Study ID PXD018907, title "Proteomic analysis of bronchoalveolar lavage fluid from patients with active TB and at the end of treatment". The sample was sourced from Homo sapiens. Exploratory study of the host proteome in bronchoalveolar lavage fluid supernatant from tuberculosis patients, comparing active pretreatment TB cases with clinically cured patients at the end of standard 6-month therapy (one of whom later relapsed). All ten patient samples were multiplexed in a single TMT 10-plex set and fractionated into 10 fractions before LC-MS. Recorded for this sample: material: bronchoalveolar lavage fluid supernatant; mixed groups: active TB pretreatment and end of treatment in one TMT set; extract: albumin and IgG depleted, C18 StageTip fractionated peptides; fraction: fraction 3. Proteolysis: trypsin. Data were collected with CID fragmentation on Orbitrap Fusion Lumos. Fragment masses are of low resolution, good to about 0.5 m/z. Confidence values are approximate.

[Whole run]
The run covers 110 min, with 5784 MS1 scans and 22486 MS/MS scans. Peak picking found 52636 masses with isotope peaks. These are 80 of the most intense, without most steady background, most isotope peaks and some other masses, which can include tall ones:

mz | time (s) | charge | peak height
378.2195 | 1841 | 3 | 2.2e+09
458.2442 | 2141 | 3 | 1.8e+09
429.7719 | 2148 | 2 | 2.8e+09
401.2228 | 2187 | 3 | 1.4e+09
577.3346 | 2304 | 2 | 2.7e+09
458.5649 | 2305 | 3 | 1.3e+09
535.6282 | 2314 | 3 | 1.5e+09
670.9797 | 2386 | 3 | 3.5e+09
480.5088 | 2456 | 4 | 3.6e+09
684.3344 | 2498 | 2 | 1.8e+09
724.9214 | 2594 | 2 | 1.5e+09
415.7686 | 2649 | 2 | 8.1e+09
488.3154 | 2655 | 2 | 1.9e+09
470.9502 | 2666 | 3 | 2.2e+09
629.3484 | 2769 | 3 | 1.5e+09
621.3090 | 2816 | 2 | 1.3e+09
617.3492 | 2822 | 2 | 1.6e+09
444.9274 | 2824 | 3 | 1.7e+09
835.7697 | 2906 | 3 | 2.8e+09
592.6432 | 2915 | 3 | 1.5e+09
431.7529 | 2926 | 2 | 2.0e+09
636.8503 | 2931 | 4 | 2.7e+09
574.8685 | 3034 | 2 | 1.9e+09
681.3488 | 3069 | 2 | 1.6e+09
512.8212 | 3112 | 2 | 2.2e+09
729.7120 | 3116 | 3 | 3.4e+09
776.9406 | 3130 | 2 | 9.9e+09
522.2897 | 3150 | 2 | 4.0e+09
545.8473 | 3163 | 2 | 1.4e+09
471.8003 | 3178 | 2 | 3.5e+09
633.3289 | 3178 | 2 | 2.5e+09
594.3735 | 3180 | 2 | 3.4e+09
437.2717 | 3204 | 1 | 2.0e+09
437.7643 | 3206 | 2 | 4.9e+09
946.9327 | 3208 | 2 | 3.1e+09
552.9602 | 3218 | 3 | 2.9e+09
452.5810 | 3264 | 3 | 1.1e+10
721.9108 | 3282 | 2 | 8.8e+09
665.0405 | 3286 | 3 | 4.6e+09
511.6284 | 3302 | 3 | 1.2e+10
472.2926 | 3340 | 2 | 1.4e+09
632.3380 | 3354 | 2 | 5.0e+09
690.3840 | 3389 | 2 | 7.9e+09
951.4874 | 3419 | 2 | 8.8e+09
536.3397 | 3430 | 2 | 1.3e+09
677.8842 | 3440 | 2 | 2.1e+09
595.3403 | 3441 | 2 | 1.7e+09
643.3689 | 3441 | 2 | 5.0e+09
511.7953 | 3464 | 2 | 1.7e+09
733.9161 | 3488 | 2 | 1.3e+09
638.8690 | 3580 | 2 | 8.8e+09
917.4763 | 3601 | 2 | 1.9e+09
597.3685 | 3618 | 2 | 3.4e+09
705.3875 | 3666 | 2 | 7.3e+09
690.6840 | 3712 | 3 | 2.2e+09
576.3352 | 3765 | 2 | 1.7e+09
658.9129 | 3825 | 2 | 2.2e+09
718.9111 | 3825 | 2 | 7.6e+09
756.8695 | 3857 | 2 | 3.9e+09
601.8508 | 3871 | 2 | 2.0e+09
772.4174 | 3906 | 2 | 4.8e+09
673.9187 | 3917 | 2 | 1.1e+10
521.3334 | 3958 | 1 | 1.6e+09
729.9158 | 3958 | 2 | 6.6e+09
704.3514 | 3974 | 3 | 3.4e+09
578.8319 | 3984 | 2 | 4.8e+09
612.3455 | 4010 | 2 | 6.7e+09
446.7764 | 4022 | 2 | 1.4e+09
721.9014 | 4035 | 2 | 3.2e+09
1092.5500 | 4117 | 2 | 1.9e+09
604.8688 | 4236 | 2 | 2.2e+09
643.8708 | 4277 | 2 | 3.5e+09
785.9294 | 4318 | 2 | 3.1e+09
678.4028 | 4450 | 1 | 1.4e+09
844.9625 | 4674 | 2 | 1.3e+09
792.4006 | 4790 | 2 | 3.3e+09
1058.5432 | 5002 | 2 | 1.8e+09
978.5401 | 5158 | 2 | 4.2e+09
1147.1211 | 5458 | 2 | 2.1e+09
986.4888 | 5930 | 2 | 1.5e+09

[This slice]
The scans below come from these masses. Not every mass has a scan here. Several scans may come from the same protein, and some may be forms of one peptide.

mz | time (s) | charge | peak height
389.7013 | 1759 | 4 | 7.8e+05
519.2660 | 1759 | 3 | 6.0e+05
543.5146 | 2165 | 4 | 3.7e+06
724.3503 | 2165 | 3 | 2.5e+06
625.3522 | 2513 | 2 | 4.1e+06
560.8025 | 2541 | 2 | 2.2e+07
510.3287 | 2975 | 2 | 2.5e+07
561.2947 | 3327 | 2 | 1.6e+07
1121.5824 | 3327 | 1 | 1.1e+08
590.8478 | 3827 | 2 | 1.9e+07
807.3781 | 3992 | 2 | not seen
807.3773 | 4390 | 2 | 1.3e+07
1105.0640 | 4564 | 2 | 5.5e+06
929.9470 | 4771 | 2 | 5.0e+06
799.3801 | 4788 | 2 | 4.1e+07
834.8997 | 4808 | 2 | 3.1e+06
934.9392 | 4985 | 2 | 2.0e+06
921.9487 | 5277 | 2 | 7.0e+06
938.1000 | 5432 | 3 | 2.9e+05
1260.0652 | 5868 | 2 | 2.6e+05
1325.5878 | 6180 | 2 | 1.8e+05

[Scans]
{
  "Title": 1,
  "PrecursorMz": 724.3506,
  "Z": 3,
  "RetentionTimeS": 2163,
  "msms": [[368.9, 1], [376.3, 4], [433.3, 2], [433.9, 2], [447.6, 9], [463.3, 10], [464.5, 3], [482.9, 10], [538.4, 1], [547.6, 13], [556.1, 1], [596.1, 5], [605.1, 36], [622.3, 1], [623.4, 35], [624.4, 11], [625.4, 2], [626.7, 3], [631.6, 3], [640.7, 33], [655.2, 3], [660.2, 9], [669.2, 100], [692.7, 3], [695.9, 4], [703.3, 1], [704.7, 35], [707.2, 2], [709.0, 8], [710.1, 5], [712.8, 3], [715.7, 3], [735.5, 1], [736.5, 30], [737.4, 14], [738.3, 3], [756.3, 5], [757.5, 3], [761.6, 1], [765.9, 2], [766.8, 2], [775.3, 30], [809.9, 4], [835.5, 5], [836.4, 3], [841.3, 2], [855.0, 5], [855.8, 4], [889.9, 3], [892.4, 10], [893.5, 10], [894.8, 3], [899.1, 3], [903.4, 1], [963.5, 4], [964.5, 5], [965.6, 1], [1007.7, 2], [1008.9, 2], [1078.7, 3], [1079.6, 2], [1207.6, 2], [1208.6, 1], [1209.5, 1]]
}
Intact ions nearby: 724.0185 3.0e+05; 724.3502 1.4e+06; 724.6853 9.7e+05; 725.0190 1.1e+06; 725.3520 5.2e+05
Peak assignments: 376.3 y1 | 463.3 y2 | 623.4 y3 | 736.5 y4 | 835.5 y5 | 892.4 y6 | 963.5 y7 | 1078.7 y8 | 1207.6 y9 | 756.3 b4 | 893.5 b5 | 447.6 b5 2+ | 964.5 b6 | 547.6 b7 2+ | 605.1 b8 2+ | 640.7 b9 2+ | 669.2 b10 2+ | 775.3 b12 2+ | 855.0 b13 2+ | 660.2 b10-NH3 2+ or b10-H2O 2+ | 464.5 y2 M+1 | 624.4 y3 M+1 | 737.4 y4 M+1 | 836.4 y5 M+1 | 965.6 b6 M+1 | 1079.6 y8 M+1
Best candidate: (+229.16)-HNC(+57.02)DHAEDAGVIC(+57.02)SK(+229.16)
How sure: confident, 99%
From: Scavenger receptor cysteine-rich type 1 protein M130 (CD163, Q86VB7)

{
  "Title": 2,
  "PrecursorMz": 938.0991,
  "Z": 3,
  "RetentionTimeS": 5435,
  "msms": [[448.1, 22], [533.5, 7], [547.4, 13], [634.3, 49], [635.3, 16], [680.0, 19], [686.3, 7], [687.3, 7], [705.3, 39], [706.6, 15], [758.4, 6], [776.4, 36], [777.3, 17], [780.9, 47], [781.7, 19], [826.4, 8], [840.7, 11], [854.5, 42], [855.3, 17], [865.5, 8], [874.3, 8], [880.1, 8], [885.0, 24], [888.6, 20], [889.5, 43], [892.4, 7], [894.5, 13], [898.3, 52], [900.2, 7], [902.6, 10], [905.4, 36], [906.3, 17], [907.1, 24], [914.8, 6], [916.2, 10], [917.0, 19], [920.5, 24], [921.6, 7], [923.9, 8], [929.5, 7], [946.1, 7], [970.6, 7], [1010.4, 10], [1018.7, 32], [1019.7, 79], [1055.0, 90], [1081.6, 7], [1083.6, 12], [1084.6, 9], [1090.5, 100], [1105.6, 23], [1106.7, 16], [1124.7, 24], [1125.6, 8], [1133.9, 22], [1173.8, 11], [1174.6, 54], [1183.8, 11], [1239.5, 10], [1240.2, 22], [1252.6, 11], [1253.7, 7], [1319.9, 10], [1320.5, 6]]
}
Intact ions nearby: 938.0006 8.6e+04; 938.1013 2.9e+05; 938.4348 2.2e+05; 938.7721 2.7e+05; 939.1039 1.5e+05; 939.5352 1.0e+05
Peak assignments: 448.1 y3 | 547.4 y4 | 634.3 y5 | 705.3 y6 | 776.4 y7 | 905.4 y8 | 1105.6 y10 | 1252.6 y11 | 865.5 y15 2+ | 826.4 b5 | 970.6 b7 | 1083.6 b8 | 680.0 b10 2+ | 780.9 b12 2+ | 854.5 b13 2+ | 898.3 b14 2+ | 1133.9 b19 2+ | 1239.5 b21 2+ | 1319.9 b22 2+ | 687.3 y6-H2O | 758.4 y7-H2O | 1124.7 b19-H2O 2+ | 1018.7 y9 or b16 2+ | 635.3 y5 M+1 | 777.3 y7 M+1 | 906.3 y8 M+1 | 1084.6 b8 M+1 | 1106.7 y10 M+1 | 1253.7 y11 M+1
Best candidate: (+229.16)-HGDTWGSIC(+57.02)DSDFSLEAASVLC(+57.02)R
How sure: confident, 99%
From: Scavenger receptor cysteine-rich type 1 protein M130 (CD163, Q86VB7)

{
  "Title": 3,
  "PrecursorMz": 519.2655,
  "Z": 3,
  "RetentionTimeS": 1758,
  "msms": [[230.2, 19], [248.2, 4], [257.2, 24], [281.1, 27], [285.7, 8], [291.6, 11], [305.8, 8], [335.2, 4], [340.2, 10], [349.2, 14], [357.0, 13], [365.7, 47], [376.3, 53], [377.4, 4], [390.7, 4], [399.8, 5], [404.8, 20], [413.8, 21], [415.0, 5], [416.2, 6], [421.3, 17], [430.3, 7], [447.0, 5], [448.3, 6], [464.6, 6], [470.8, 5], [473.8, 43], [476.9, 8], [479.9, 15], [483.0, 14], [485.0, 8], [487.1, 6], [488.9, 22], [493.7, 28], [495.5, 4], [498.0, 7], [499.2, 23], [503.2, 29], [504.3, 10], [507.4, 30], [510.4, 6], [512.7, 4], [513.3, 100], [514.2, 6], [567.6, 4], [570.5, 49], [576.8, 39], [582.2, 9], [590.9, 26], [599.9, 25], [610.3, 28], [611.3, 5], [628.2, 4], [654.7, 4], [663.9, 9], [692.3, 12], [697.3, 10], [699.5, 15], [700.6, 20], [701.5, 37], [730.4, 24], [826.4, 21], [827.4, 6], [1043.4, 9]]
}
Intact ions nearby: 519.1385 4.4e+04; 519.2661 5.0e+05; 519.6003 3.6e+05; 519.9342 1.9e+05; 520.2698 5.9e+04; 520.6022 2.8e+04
Peak assignments: 376.3 y1 | 513.3 y2 | 257.2 y2 2+ | 285.7 y3 2+ | 730.4 y4 | 365.7 y4 2+ | 430.3 y5 2+ | 473.8 y6 2+ | 416.2 b1 | 610.3 b3 | 305.8 b3 2+ | 697.3 b4 | 349.2 b4 2+ | 826.4 b5 | 413.8 b5 2+ | 493.7 b6 2+ | 1043.4 b7 | 590.9 b8 2+ | 421.3 y5-H2O 2+ | 340.2 b4-H2O 2+ | 404.8 b5-H2O 2+ | 570.5 y3 or y8 2+ | 377.4 y1 M+1 | 514.2 y2 M+1 | 611.3 b3 M+1 | 827.4 b5 M+1
Best candidate: (+229.16)-WGHSEC(+57.02)GHK(+229.16)
How sure: confident, 99%
From: Scavenger receptor cysteine-rich type 1 protein M130 (CD163, Q86VB7)

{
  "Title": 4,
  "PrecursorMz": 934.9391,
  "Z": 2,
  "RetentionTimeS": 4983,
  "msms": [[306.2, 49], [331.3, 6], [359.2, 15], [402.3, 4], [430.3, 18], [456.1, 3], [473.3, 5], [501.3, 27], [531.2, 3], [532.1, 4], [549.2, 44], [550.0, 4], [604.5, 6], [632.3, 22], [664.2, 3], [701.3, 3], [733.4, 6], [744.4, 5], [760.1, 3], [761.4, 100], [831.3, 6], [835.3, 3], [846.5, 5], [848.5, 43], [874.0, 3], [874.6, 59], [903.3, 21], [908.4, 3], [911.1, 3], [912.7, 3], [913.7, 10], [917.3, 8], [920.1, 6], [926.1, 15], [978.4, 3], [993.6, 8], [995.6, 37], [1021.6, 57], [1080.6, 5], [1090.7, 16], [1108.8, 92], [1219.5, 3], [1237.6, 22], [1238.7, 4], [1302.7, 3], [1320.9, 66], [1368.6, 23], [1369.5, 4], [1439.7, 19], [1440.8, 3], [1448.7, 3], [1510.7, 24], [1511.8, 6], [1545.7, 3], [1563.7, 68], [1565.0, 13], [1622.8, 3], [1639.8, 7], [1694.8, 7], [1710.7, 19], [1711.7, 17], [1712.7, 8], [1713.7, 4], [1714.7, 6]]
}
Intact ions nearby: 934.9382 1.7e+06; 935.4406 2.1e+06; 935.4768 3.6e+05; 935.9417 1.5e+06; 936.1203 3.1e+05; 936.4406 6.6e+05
Peak assignments: 306.2 y2 | 549.2 y4 | 664.2 y5 | 848.5 y7 | 995.6 y8 | 1237.6 y10 | 1368.6 y11 | 1439.7 y12 | 1510.7 y13 | 359.2 b1 | 430.3 b2 | 501.3 b3 | 632.3 b4 | 874.6 b6 | 1021.6 b7 | 1320.9 b10 | 1448.7 b11 | 1563.7 b12 | 1694.8 b13 | 531.2 y4-H2O | 831.3 y7-NH3 | 978.4 y8-NH3 | 1219.5 y10-H2O | 1302.7 b10-H2O | 1545.7 b12-H2O | 331.3 a1 | 402.3 a2 | 473.3 a3 | 604.5 a4 | 733.4 a5 | 846.5 a6 | 993.6 a7 | 1080.6 a8 | 761.4 y6 or b5 | 1090.7 b8-H2O or y9-H2O | 1108.8 y9 or b8 | 926.1 prec-H2O 2+ | 550.0 y4 M+1 | 1238.7 y10 M+1 | 1369.5 y11 M+1 | 1440.8 y12 M+1 | 1511.8 y13 M+1
Best candidate: (+229.16)-EAAMELFSPDQDMR
How sure: confident, 99%
From: Uteroglobin (SCGB1A1, P11684)

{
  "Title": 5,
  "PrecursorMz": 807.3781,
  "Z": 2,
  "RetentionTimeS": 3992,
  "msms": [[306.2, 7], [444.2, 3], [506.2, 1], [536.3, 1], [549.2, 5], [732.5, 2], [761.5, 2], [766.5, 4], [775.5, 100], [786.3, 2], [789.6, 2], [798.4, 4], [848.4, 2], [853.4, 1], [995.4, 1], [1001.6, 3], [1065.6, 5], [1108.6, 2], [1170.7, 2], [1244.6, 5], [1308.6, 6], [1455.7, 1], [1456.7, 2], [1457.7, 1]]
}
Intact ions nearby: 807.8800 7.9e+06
Relative to scan 4, this peptide measures about 255.12 Da lighter. Shared peaks include scan 4's y2, y4 and y7. Shifted by that mass: scan 4's b7 to 766.5 (b4 here), b10 to 1065.6 (b7 here), b12 to 1308.6 (b9 here).
Peak assignments: 306.2 y2 | 549.2 y4 | 848.4 y7 | 1108.6 y9 | 766.5 b4 | 853.4 b5 | 1065.6 b7 | 1308.6 b9 | 798.4 prec-H2O 2+
Best candidate: (+229.16)-M(+15.99)ELFSPDQDMR
How sure: confident, 99%
From: Uteroglobin (SCGB1A1, P11684)

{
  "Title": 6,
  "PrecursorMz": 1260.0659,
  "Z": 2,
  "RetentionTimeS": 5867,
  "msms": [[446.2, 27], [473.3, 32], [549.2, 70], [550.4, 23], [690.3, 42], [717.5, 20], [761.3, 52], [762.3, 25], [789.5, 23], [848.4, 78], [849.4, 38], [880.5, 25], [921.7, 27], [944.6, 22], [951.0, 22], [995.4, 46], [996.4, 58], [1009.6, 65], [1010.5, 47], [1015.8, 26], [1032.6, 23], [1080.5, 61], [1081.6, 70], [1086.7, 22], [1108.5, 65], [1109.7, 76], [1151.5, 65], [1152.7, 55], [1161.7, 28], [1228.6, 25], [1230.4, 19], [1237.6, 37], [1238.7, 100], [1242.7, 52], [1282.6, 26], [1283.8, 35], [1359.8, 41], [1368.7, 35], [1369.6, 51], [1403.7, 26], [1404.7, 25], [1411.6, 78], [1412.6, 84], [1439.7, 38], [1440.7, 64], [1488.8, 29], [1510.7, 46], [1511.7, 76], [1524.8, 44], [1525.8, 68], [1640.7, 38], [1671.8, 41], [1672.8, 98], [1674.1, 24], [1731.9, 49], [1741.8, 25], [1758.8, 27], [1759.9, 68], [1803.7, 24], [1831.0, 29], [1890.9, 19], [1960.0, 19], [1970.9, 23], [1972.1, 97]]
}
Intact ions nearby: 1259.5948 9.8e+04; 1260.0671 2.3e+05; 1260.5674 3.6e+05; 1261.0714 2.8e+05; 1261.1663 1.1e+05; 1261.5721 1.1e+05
Compared with scan 4, this peptide measures about 650.25 Da heavier. The peaks in common include that scan's y4, y7, y8, y10, y11, y12 and y13. Shifted by that mass: scan 4's b1 to 1009.6 (b7 here), b2 to 1080.5 (b8 here), b3 to 1151.5 (b9 here), b4 to 1282.6 (b10 here), b6 to 1524.8 (b12 here).
Peak assignments: 549.2 y4 | 761.3 y6 | 848.4 y7 | 995.4 y8 | 1108.5 y9 | 1237.6 y10 | 1368.7 y11 | 1439.7 y12 | 1510.7 y13 | 446.2 b2 | 717.5 b5 | 880.5 b6 | 1009.6 b7 | 1080.5 b8 | 1151.5 b9 | 1282.6 b10 | 1411.6 b11 | 1524.8 b12 | 1671.8 b13 | 1758.8 b14 | 1970.9 b16 | 1741.8 b14-NH3 | 550.4 y4 M+1 | 762.3 y6 M+1 | 849.4 y7 M+1 | 1010.5 b7 M+1 | 1412.6 b11 M+1
Best candidate: (+229.16)-DTPSSYEAAMELFSPDQDMR
How sure: confident, 99%
From: Uteroglobin (SCGB1A1, P11684)

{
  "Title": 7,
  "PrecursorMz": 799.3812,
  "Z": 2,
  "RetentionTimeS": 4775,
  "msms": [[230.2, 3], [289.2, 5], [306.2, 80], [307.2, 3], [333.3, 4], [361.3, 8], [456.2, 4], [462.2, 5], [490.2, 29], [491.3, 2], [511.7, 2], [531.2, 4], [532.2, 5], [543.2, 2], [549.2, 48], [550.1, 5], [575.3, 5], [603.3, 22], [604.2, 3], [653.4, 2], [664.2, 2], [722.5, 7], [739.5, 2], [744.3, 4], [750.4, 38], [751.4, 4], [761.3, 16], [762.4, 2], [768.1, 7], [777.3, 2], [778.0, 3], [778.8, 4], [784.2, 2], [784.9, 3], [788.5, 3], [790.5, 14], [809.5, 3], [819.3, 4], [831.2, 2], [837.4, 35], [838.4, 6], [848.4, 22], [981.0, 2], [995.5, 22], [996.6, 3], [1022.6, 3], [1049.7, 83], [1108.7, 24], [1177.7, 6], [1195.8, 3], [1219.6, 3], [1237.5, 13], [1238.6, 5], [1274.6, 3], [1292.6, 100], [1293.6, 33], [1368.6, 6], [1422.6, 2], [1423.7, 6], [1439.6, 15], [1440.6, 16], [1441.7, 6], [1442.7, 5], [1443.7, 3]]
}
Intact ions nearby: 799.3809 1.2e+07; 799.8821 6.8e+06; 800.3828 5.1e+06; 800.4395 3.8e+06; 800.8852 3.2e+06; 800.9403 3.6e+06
Compared with scan 5, this peptide measures about 15.99 Da lighter. Shared peaks include scan 5's y2, y4 and y7. Shifted by that mass: scan 5's b4 to 750.4, b5 to 837.4, b9 to 1292.6.
Peak assignments: 306.2 y2 | 549.2 y4 | 664.2 y5 | 761.3 y6 | 848.4 y7 | 995.5 y8 | 1237.5 y10 | 361.3 b1 | 490.2 b2 | 603.3 b3 | 750.4 b4 | 837.4 b5 | 1177.7 b8 | 1292.6 b9 | 1423.7 b10 | 289.2 y2-NH3 | 531.2 y4-H2O | 532.2 y4-NH3 | 744.3 y6-NH3 | 1219.6 y10-H2O | 819.3 b5-H2O | 1274.6 b9-H2O | 333.3 a1 | 462.2 a2 | 575.3 a3 | 722.5 a4 | 809.5 a5 | 790.5 prec-H2O 2+ | 491.3 b2 M+1 | 550.1 y4 M+1 | 604.2 b3 M+1 | 751.4 b4 M+1 | 762.4 y6 M+1 | 838.4 b5 M+1 | 996.6 y8 M+1 | 1238.6 y10 M+1 | 1293.6 b9 M+1
Best candidate: (+229.16)-MELFSPDQDMR
How sure: confident, 99%
From: Uteroglobin (SCGB1A1, P11684)

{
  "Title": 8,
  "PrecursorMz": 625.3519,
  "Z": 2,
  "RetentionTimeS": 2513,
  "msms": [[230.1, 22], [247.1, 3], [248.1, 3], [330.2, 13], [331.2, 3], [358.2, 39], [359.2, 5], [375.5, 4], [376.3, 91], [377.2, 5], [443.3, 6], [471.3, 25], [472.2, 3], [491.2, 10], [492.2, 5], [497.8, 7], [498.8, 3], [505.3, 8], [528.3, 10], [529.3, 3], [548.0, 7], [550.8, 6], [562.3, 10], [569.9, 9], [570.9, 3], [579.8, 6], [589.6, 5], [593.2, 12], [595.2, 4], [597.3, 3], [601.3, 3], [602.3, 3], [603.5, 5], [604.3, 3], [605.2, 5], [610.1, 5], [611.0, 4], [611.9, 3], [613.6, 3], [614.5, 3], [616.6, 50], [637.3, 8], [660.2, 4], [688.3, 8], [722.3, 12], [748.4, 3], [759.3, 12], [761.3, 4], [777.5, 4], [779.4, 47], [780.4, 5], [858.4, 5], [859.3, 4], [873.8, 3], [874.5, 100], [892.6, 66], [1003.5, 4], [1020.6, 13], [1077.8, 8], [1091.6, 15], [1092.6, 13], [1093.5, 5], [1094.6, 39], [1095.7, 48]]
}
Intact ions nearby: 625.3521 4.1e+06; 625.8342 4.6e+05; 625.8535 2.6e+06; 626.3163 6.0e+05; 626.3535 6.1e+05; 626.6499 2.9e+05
Peak assignments: 376.3 y1 | 491.2 y2 | 562.3 y3 | 722.3 y4 | 779.4 y5 | 892.6 y6 | 358.2 b1 | 471.3 b2 | 528.3 b3 | 688.3 b4 | 759.3 b5 | 874.5 b6 | 761.3 y5-H2O | 330.2 a1 | 443.3 a2 | 616.6 prec-H2O 2+ | 377.2 y1 M+1 | 472.2 b2 M+1 | 492.2 y2 M+1 | 529.3 b3 M+1 | 780.4 y5 M+1
Best candidate: (+229.16)-QLGC(+57.02)ADK(+229.16)
How sure: confident, 99%
From: Scavenger receptor cysteine-rich type 1 protein M130 (CD163, Q86VB7)

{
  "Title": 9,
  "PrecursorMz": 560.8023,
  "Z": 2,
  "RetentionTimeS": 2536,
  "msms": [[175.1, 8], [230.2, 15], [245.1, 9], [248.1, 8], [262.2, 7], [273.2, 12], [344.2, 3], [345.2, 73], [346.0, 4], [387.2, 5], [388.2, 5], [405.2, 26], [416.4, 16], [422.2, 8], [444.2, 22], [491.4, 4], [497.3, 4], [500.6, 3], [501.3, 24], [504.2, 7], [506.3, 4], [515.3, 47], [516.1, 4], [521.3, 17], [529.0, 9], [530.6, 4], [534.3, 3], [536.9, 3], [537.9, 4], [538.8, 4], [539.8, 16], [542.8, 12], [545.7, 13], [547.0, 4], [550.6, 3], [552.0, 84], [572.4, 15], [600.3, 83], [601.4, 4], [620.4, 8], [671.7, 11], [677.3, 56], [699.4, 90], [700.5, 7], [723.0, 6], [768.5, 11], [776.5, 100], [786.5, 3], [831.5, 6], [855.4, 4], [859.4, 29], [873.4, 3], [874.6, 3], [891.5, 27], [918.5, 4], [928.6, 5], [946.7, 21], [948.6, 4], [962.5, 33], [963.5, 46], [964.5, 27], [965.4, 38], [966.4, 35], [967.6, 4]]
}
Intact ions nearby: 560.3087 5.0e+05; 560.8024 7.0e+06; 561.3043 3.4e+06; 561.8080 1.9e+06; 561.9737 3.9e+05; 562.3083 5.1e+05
Peak assignments: 175.1 y1 | 262.2 y2 | 422.2 y3 | 521.3 y4 | 620.4 y5 | 677.3 y6 | 776.5 y7 | 345.2 b1 | 444.2 b2 | 501.3 b3 | 600.3 b4 | 699.4 b5 | 859.4 b6 | 245.1 y2-NH3 | 405.2 y3-NH3 | 504.2 y4-NH3 | 928.6 b7-H2O | 416.4 a2 | 831.5 a6 | 918.5 a7 | 552.0 prec-H2O 2+ | 601.4 b4 M+1 | 700.5 b5 M+1
Best candidate: (+229.16)-DVGVVC(+57.02)SR
How sure: confident, 99%
From: Scavenger receptor cysteine-rich type 1 protein M130 (CD163, Q86VB7)

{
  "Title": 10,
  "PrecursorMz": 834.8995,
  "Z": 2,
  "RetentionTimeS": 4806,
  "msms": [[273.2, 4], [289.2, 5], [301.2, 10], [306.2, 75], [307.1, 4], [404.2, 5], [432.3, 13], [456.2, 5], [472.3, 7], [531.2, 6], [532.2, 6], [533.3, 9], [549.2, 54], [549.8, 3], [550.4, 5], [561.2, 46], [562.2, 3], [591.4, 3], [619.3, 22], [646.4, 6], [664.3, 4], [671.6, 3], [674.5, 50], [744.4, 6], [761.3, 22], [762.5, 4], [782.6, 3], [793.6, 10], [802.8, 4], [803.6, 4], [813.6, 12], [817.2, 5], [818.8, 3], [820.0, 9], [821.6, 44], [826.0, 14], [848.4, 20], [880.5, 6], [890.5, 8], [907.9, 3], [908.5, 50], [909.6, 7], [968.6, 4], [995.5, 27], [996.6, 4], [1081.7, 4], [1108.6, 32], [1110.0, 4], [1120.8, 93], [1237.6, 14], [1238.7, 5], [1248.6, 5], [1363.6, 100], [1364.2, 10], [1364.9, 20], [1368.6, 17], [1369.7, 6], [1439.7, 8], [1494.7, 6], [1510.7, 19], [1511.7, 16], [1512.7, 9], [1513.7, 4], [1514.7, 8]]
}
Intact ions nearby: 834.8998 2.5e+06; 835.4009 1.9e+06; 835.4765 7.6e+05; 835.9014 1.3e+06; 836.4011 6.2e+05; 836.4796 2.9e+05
Against scan 7, the neutral mass is about 71.04 Da heavier. Recurring here: scan 7's y2, y4, y5, y6, y7, y8 and y10. Shifted by that mass: that scan's b1 to 432.3 (b2 here), b2 to 561.2 (b3 here), b3 to 674.5 (b4 here), b4 to 821.6 (b5 here), b5 to 908.5 (b6 here).
Peak assignments: 306.2 y2 | 549.2 y4 | 664.3 y5 | 761.3 y6 | 848.4 y7 | 995.5 y8 | 1108.6 y9 | 1237.6 y10 | 619.3 y10 2+ | 1368.6 y11 | 301.2 b1 | 432.3 b2 | 561.2 b3 | 674.5 b4 | 821.6 b5 | 908.5 b6 | 1120.8 b8 | 1248.6 b9 | 1363.6 b10 | 1494.7 b11 | 289.2 y2-NH3 | 531.2 y4-H2O | 744.4 y6-NH3 | 890.5 b6-H2O | 273.2 a1 | 533.3 a3 | 793.6 a5 | 880.5 a6 | 826.0 prec-H2O 2+ | 562.2 b3 M+1 | 762.5 y6 M+1 | 909.6 b6 M+1 | 996.6 y8 M+1 | 1238.7 y10 M+1 | 1369.7 y11 M+1
Best candidate: (+229.16)-AMELFSPDQDMR
How sure: confident, 99%
From: Uteroglobin (SCGB1A1, P11684)

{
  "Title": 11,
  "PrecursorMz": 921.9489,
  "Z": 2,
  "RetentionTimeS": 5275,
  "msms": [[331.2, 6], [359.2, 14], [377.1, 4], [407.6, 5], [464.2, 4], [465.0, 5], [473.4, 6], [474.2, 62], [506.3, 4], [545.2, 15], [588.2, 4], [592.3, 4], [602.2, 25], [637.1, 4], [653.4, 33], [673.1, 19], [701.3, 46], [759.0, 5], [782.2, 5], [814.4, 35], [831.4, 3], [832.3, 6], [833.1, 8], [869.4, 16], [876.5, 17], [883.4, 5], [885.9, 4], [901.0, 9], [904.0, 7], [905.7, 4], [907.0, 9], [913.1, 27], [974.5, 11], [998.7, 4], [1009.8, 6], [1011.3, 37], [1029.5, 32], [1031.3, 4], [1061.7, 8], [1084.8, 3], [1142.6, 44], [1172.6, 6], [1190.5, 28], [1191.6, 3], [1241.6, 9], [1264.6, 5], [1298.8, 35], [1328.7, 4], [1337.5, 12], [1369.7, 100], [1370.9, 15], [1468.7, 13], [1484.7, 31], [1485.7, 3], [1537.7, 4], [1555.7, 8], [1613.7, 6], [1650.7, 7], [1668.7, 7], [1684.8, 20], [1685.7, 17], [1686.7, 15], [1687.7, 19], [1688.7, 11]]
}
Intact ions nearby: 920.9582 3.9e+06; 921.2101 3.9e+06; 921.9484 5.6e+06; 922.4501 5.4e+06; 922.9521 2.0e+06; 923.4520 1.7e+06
Peak assignments: 506.3 y4 | 653.4 y5 | 782.2 y6 | 869.4 y7 | 1029.5 y8 | 1142.6 y9 | 1241.6 y10 | 1298.8 y11 | 1369.7 y12 | 1484.7 y13 | 359.2 b1 | 474.2 b2 | 545.2 b3 | 602.2 b4 | 701.3 b5 | 814.4 b6 | 974.5 b7 | 1190.5 b9 | 1337.5 b10 | 1468.7 b11 | 1555.7 b12 | 1668.7 b13 | 1172.6 b9-H2O | 1537.7 b12-H2O | 1650.7 b13-H2O | 331.2 a1 | 913.1 prec-H2O 2+ | 1191.6 b9 M+1 | 1370.9 y12 M+1 | 1485.7 y13 M+1
Best candidate: (+229.16)-EDAGVIC(+57.02)SEFMSLR
How sure: confident, 99%
From: Scavenger receptor cysteine-rich type 1 protein M130 (CD163, Q86VB7)

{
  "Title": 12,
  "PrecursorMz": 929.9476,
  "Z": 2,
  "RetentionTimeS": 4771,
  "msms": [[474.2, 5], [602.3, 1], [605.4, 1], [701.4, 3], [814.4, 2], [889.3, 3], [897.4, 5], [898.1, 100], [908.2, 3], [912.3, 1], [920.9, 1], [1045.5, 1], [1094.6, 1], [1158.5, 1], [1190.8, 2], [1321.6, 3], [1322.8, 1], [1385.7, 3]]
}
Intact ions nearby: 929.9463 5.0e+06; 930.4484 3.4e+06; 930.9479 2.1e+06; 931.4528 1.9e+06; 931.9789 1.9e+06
Relative to scan 11, this peptide measures about 16.00 Da heavier. The peaks in common include that scan's b2, b4, b5, b6 and b9. Moved by the same mass: scan 11's y12 to 1385.7.
Peak assignments: 1385.7 y12 | 474.2 b2 | 602.3 b4 | 701.4 b5 | 814.4 b6 | 1190.8 b9
Best candidate: (+229.16)-EDAGVIC(+57.02)SEFM(+15.99)SLR
How sure: probable, 90%
From: Scavenger receptor cysteine-rich type 1 protein M130 (CD163, Q86VB7)

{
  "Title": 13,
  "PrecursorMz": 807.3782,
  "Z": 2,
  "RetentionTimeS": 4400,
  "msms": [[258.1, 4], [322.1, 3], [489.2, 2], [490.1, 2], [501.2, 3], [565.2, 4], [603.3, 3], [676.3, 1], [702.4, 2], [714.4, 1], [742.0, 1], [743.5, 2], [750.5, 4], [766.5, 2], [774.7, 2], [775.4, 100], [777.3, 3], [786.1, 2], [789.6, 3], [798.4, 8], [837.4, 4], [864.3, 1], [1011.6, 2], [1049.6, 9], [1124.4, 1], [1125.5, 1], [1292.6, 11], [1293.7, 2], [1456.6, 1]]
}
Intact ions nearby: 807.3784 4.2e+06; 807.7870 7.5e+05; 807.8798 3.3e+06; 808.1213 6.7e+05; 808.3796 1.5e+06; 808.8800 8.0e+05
Against scan 7, this peptide measures about 15.99 Da heavier. Shared peaks include scan 7's b2, b3, b4, b5 and b9. Moved by the same mass: scan 7's y2 to 322.1, y4 to 565.2, y6 to 777.3.
Peak assignments: 322.1 y2 | 565.2 y4 | 777.3 y6 | 490.1 b2 | 603.3 b3 | 750.5 b4 | 837.4 b5 | 1049.6 b7 | 1292.6 b9 | 798.4 prec-H2O 2+ | 1293.7 b9 M+1
Best candidate: (+229.16)-MELFSPDQDM(+15.99)R
How sure: confident, 99%
From: Uteroglobin (SCGB1A1, P11684)

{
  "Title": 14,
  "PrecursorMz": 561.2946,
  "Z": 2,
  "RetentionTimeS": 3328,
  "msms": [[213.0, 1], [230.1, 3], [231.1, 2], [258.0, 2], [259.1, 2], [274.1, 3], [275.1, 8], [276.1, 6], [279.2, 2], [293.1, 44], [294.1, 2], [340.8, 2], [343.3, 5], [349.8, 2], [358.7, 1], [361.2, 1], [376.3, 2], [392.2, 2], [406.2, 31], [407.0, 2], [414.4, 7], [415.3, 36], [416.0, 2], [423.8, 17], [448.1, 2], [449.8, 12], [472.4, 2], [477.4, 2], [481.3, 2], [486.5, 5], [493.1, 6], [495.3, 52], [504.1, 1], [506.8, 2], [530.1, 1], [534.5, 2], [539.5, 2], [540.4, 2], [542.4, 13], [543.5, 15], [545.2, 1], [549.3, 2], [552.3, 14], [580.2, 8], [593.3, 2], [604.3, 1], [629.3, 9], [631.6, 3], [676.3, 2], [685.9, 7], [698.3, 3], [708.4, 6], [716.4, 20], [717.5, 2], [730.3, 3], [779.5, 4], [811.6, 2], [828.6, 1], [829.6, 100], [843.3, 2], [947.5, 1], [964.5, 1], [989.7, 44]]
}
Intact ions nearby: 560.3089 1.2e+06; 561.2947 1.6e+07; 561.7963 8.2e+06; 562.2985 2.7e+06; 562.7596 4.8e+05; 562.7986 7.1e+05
Peak assignments: 293.1 y2 | 406.2 y3 | 493.1 y4 | 580.2 y5 | 708.4 y6 | 779.5 y7 | 343.3 b1 | 414.4 b2 | 542.4 b3 | 629.3 b4 | 716.4 b5 | 829.6 b6 | 989.7 b7 | 275.1 y2-H2O | 698.3 b5-H2O | 811.6 b6-H2O | 552.3 prec-H2O 2+ | 717.5 b5 M+1
Best candidate: (+229.16)-IAQSSLC(+57.02)N
How sure: confident, 99%
From: Uteroglobin (SCGB1A1, P11684)

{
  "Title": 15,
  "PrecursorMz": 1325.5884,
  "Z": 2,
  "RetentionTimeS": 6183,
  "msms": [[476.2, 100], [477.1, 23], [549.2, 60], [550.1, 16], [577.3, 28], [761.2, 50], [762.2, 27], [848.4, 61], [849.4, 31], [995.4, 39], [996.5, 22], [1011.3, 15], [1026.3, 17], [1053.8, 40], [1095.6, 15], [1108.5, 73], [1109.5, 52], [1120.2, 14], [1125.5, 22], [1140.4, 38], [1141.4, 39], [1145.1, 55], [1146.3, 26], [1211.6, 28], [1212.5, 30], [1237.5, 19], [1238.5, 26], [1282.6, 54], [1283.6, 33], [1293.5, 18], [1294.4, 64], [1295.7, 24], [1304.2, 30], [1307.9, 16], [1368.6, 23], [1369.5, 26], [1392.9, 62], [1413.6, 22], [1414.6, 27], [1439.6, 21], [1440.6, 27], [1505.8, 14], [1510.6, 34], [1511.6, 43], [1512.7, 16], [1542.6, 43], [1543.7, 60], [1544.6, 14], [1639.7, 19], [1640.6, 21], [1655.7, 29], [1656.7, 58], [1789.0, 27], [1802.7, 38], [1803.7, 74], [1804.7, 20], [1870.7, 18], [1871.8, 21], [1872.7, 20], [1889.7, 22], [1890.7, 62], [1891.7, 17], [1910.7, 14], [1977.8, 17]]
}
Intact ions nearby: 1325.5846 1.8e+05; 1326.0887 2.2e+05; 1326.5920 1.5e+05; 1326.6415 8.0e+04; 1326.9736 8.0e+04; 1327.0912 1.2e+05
Compared with scan 6, this peptide measures about 131.05 Da heavier. Shared peaks include that scan's y6, y8, y9, y10, y11, y12 and y13. Moved by the same mass: that scan's b2 to 577.3 (b3 here), b6 to 1011.3 (b7 here), b7 to 1140.4 (b8 here), b8 to 1211.6 (b9 here), b9 to 1282.6 (b10 here).
Peak assignments: 761.2 y6 | 995.4 y8 | 1108.5 y9 | 1237.5 y10 | 1368.6 y11 | 1439.6 y12 | 1510.6 y13 | 1639.7 y14 | 1802.7 y15 | 1889.7 y16 | 476.2 b2 | 577.3 b3 | 1011.3 b7 | 1140.4 b8 | 1211.6 b9 | 1282.6 b10 | 1413.6 b11 | 1542.6 b12 | 1655.7 b13 | 549.2 y4 or a3 | 848.4 b6 or y7 | 477.1 b2 M+1 | 762.2 y6 M+1 | 996.5 y8 M+1 | 1109.5 y9 M+1 | 1283.6 b10 M+1 | 1640.6 y14 M+1
Best candidate: (+229.16)-MDTPSSYEAAMELFSPDQDMR
How sure: confident, 99%
From: Uteroglobin (SCGB1A1, P11684)

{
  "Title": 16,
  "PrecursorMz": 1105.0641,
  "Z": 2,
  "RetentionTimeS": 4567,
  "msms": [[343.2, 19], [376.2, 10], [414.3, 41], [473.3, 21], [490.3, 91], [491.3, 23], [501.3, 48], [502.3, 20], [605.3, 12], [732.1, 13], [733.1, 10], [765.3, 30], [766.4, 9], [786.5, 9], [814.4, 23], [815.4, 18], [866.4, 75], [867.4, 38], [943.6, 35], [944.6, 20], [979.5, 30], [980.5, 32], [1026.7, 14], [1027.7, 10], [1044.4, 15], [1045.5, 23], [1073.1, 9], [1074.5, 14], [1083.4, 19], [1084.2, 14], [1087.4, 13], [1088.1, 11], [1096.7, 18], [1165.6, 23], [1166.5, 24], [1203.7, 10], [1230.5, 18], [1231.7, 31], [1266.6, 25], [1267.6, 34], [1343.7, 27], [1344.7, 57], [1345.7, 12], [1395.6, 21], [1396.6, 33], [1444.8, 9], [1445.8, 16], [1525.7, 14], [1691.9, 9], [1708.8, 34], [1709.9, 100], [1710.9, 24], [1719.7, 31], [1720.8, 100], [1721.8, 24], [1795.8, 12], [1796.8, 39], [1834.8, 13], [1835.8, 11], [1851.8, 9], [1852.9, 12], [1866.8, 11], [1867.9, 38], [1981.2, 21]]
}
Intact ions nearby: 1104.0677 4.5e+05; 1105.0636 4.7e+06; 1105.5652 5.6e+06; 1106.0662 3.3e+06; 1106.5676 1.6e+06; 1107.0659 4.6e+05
Peak assignments: 376.2 y1 | 490.3 y2 | 605.3 y3 | 765.3 y4 | 866.4 y5 | 979.5 y6 | 1165.6 y7 | 1266.6 y8 | 1395.6 y9 | 1708.8 y12 | 1795.8 y13 | 1866.8 y14 | 343.2 b1 | 414.3 b2 | 501.3 b3 | 814.4 b6 | 943.6 b7 | 1044.4 b8 | 1230.5 b9 | 1343.7 b10 | 1444.8 b11 | 1719.7 b13 | 786.5 a6 | 473.3 a3 or y2-NH3 | 491.3 y2 M+1 | 502.3 b3 M+1 | 766.4 y4 M+1 | 867.4 y5 M+1 | 944.6 b7 M+1
Best candidate: (+229.16)-LASPSEETWITC(+57.02)DNK(+229.16)
How sure: confident, 99%
From: Scavenger receptor cysteine-rich type 1 protein M130 (CD163, Q86VB7)

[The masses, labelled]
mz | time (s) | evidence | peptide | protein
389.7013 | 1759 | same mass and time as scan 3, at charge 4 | (+229.16)-WGHSEC(+57.02)GHK(+229.16) | CD163
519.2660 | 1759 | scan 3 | (+229.16)-WGHSEC(+57.02)GHK(+229.16) | CD163
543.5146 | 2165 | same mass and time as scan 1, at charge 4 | (+229.16)-HNC(+57.02)DHAEDAGVIC(+57.02)SK(+229.16) | CD163
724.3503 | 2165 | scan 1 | (+229.16)-HNC(+57.02)DHAEDAGVIC(+57.02)SK(+229.16) | CD163
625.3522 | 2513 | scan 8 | (+229.16)-QLGC(+57.02)ADK(+229.16) | CD163
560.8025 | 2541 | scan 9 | (+229.16)-DVGVVC(+57.02)SR | CD163
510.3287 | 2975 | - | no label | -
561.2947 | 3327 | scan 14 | (+229.16)-IAQSSLC(+57.02)N | SCGB1A1
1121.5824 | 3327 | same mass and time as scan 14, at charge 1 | (+229.16)-IAQSSLC(+57.02)N | SCGB1A1
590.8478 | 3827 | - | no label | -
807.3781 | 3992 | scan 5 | (+229.16)-M(+15.99)ELFSPDQDMR | SCGB1A1
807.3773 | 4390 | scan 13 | (+229.16)-MELFSPDQDM(+15.99)R | SCGB1A1
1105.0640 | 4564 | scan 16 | (+229.16)-LASPSEETWITC(+57.02)DNK(+229.16) | CD163
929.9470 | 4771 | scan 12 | (+229.16)-EDAGVIC(+57.02)SEFM(+15.99)SLR | CD163
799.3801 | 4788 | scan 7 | (+229.16)-MELFSPDQDMR | SCGB1A1
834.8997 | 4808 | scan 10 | (+229.16)-AMELFSPDQDMR | SCGB1A1
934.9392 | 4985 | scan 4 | (+229.16)-EAAMELFSPDQDMR | SCGB1A1
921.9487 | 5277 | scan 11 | (+229.16)-EDAGVIC(+57.02)SEFMSLR | CD163
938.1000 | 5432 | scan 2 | (+229.16)-HGDTWGSIC(+57.02)DSDFSLEAASVLC(+57.02)R | CD163
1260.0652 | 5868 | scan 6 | (+229.16)-DTPSSYEAAMELFSPDQDMR | SCGB1A1
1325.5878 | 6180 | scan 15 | (+229.16)-MDTPSSYEAAMELFSPDQDMR | SCGB1A1

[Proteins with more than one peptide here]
- Scans 1, 2, 3, 8, 9, 11, 12 and 16: 7 peptides of Scavenger receptor cysteine-rich type 1 protein M130 (CD163, Q86VB7). These scans cover residues 246-260, 495-517, 572-579, 812-825, 866-872, 914-928 and 1013-1021 of its 1156 residues.
- Scans 4, 5, 6, 7, 10, 13, 14 and 15: 6 peptides of Uteroglobin (SCGB1A1, P11684). These scans cover residues 36-56 and 84-91 of its 91 residues.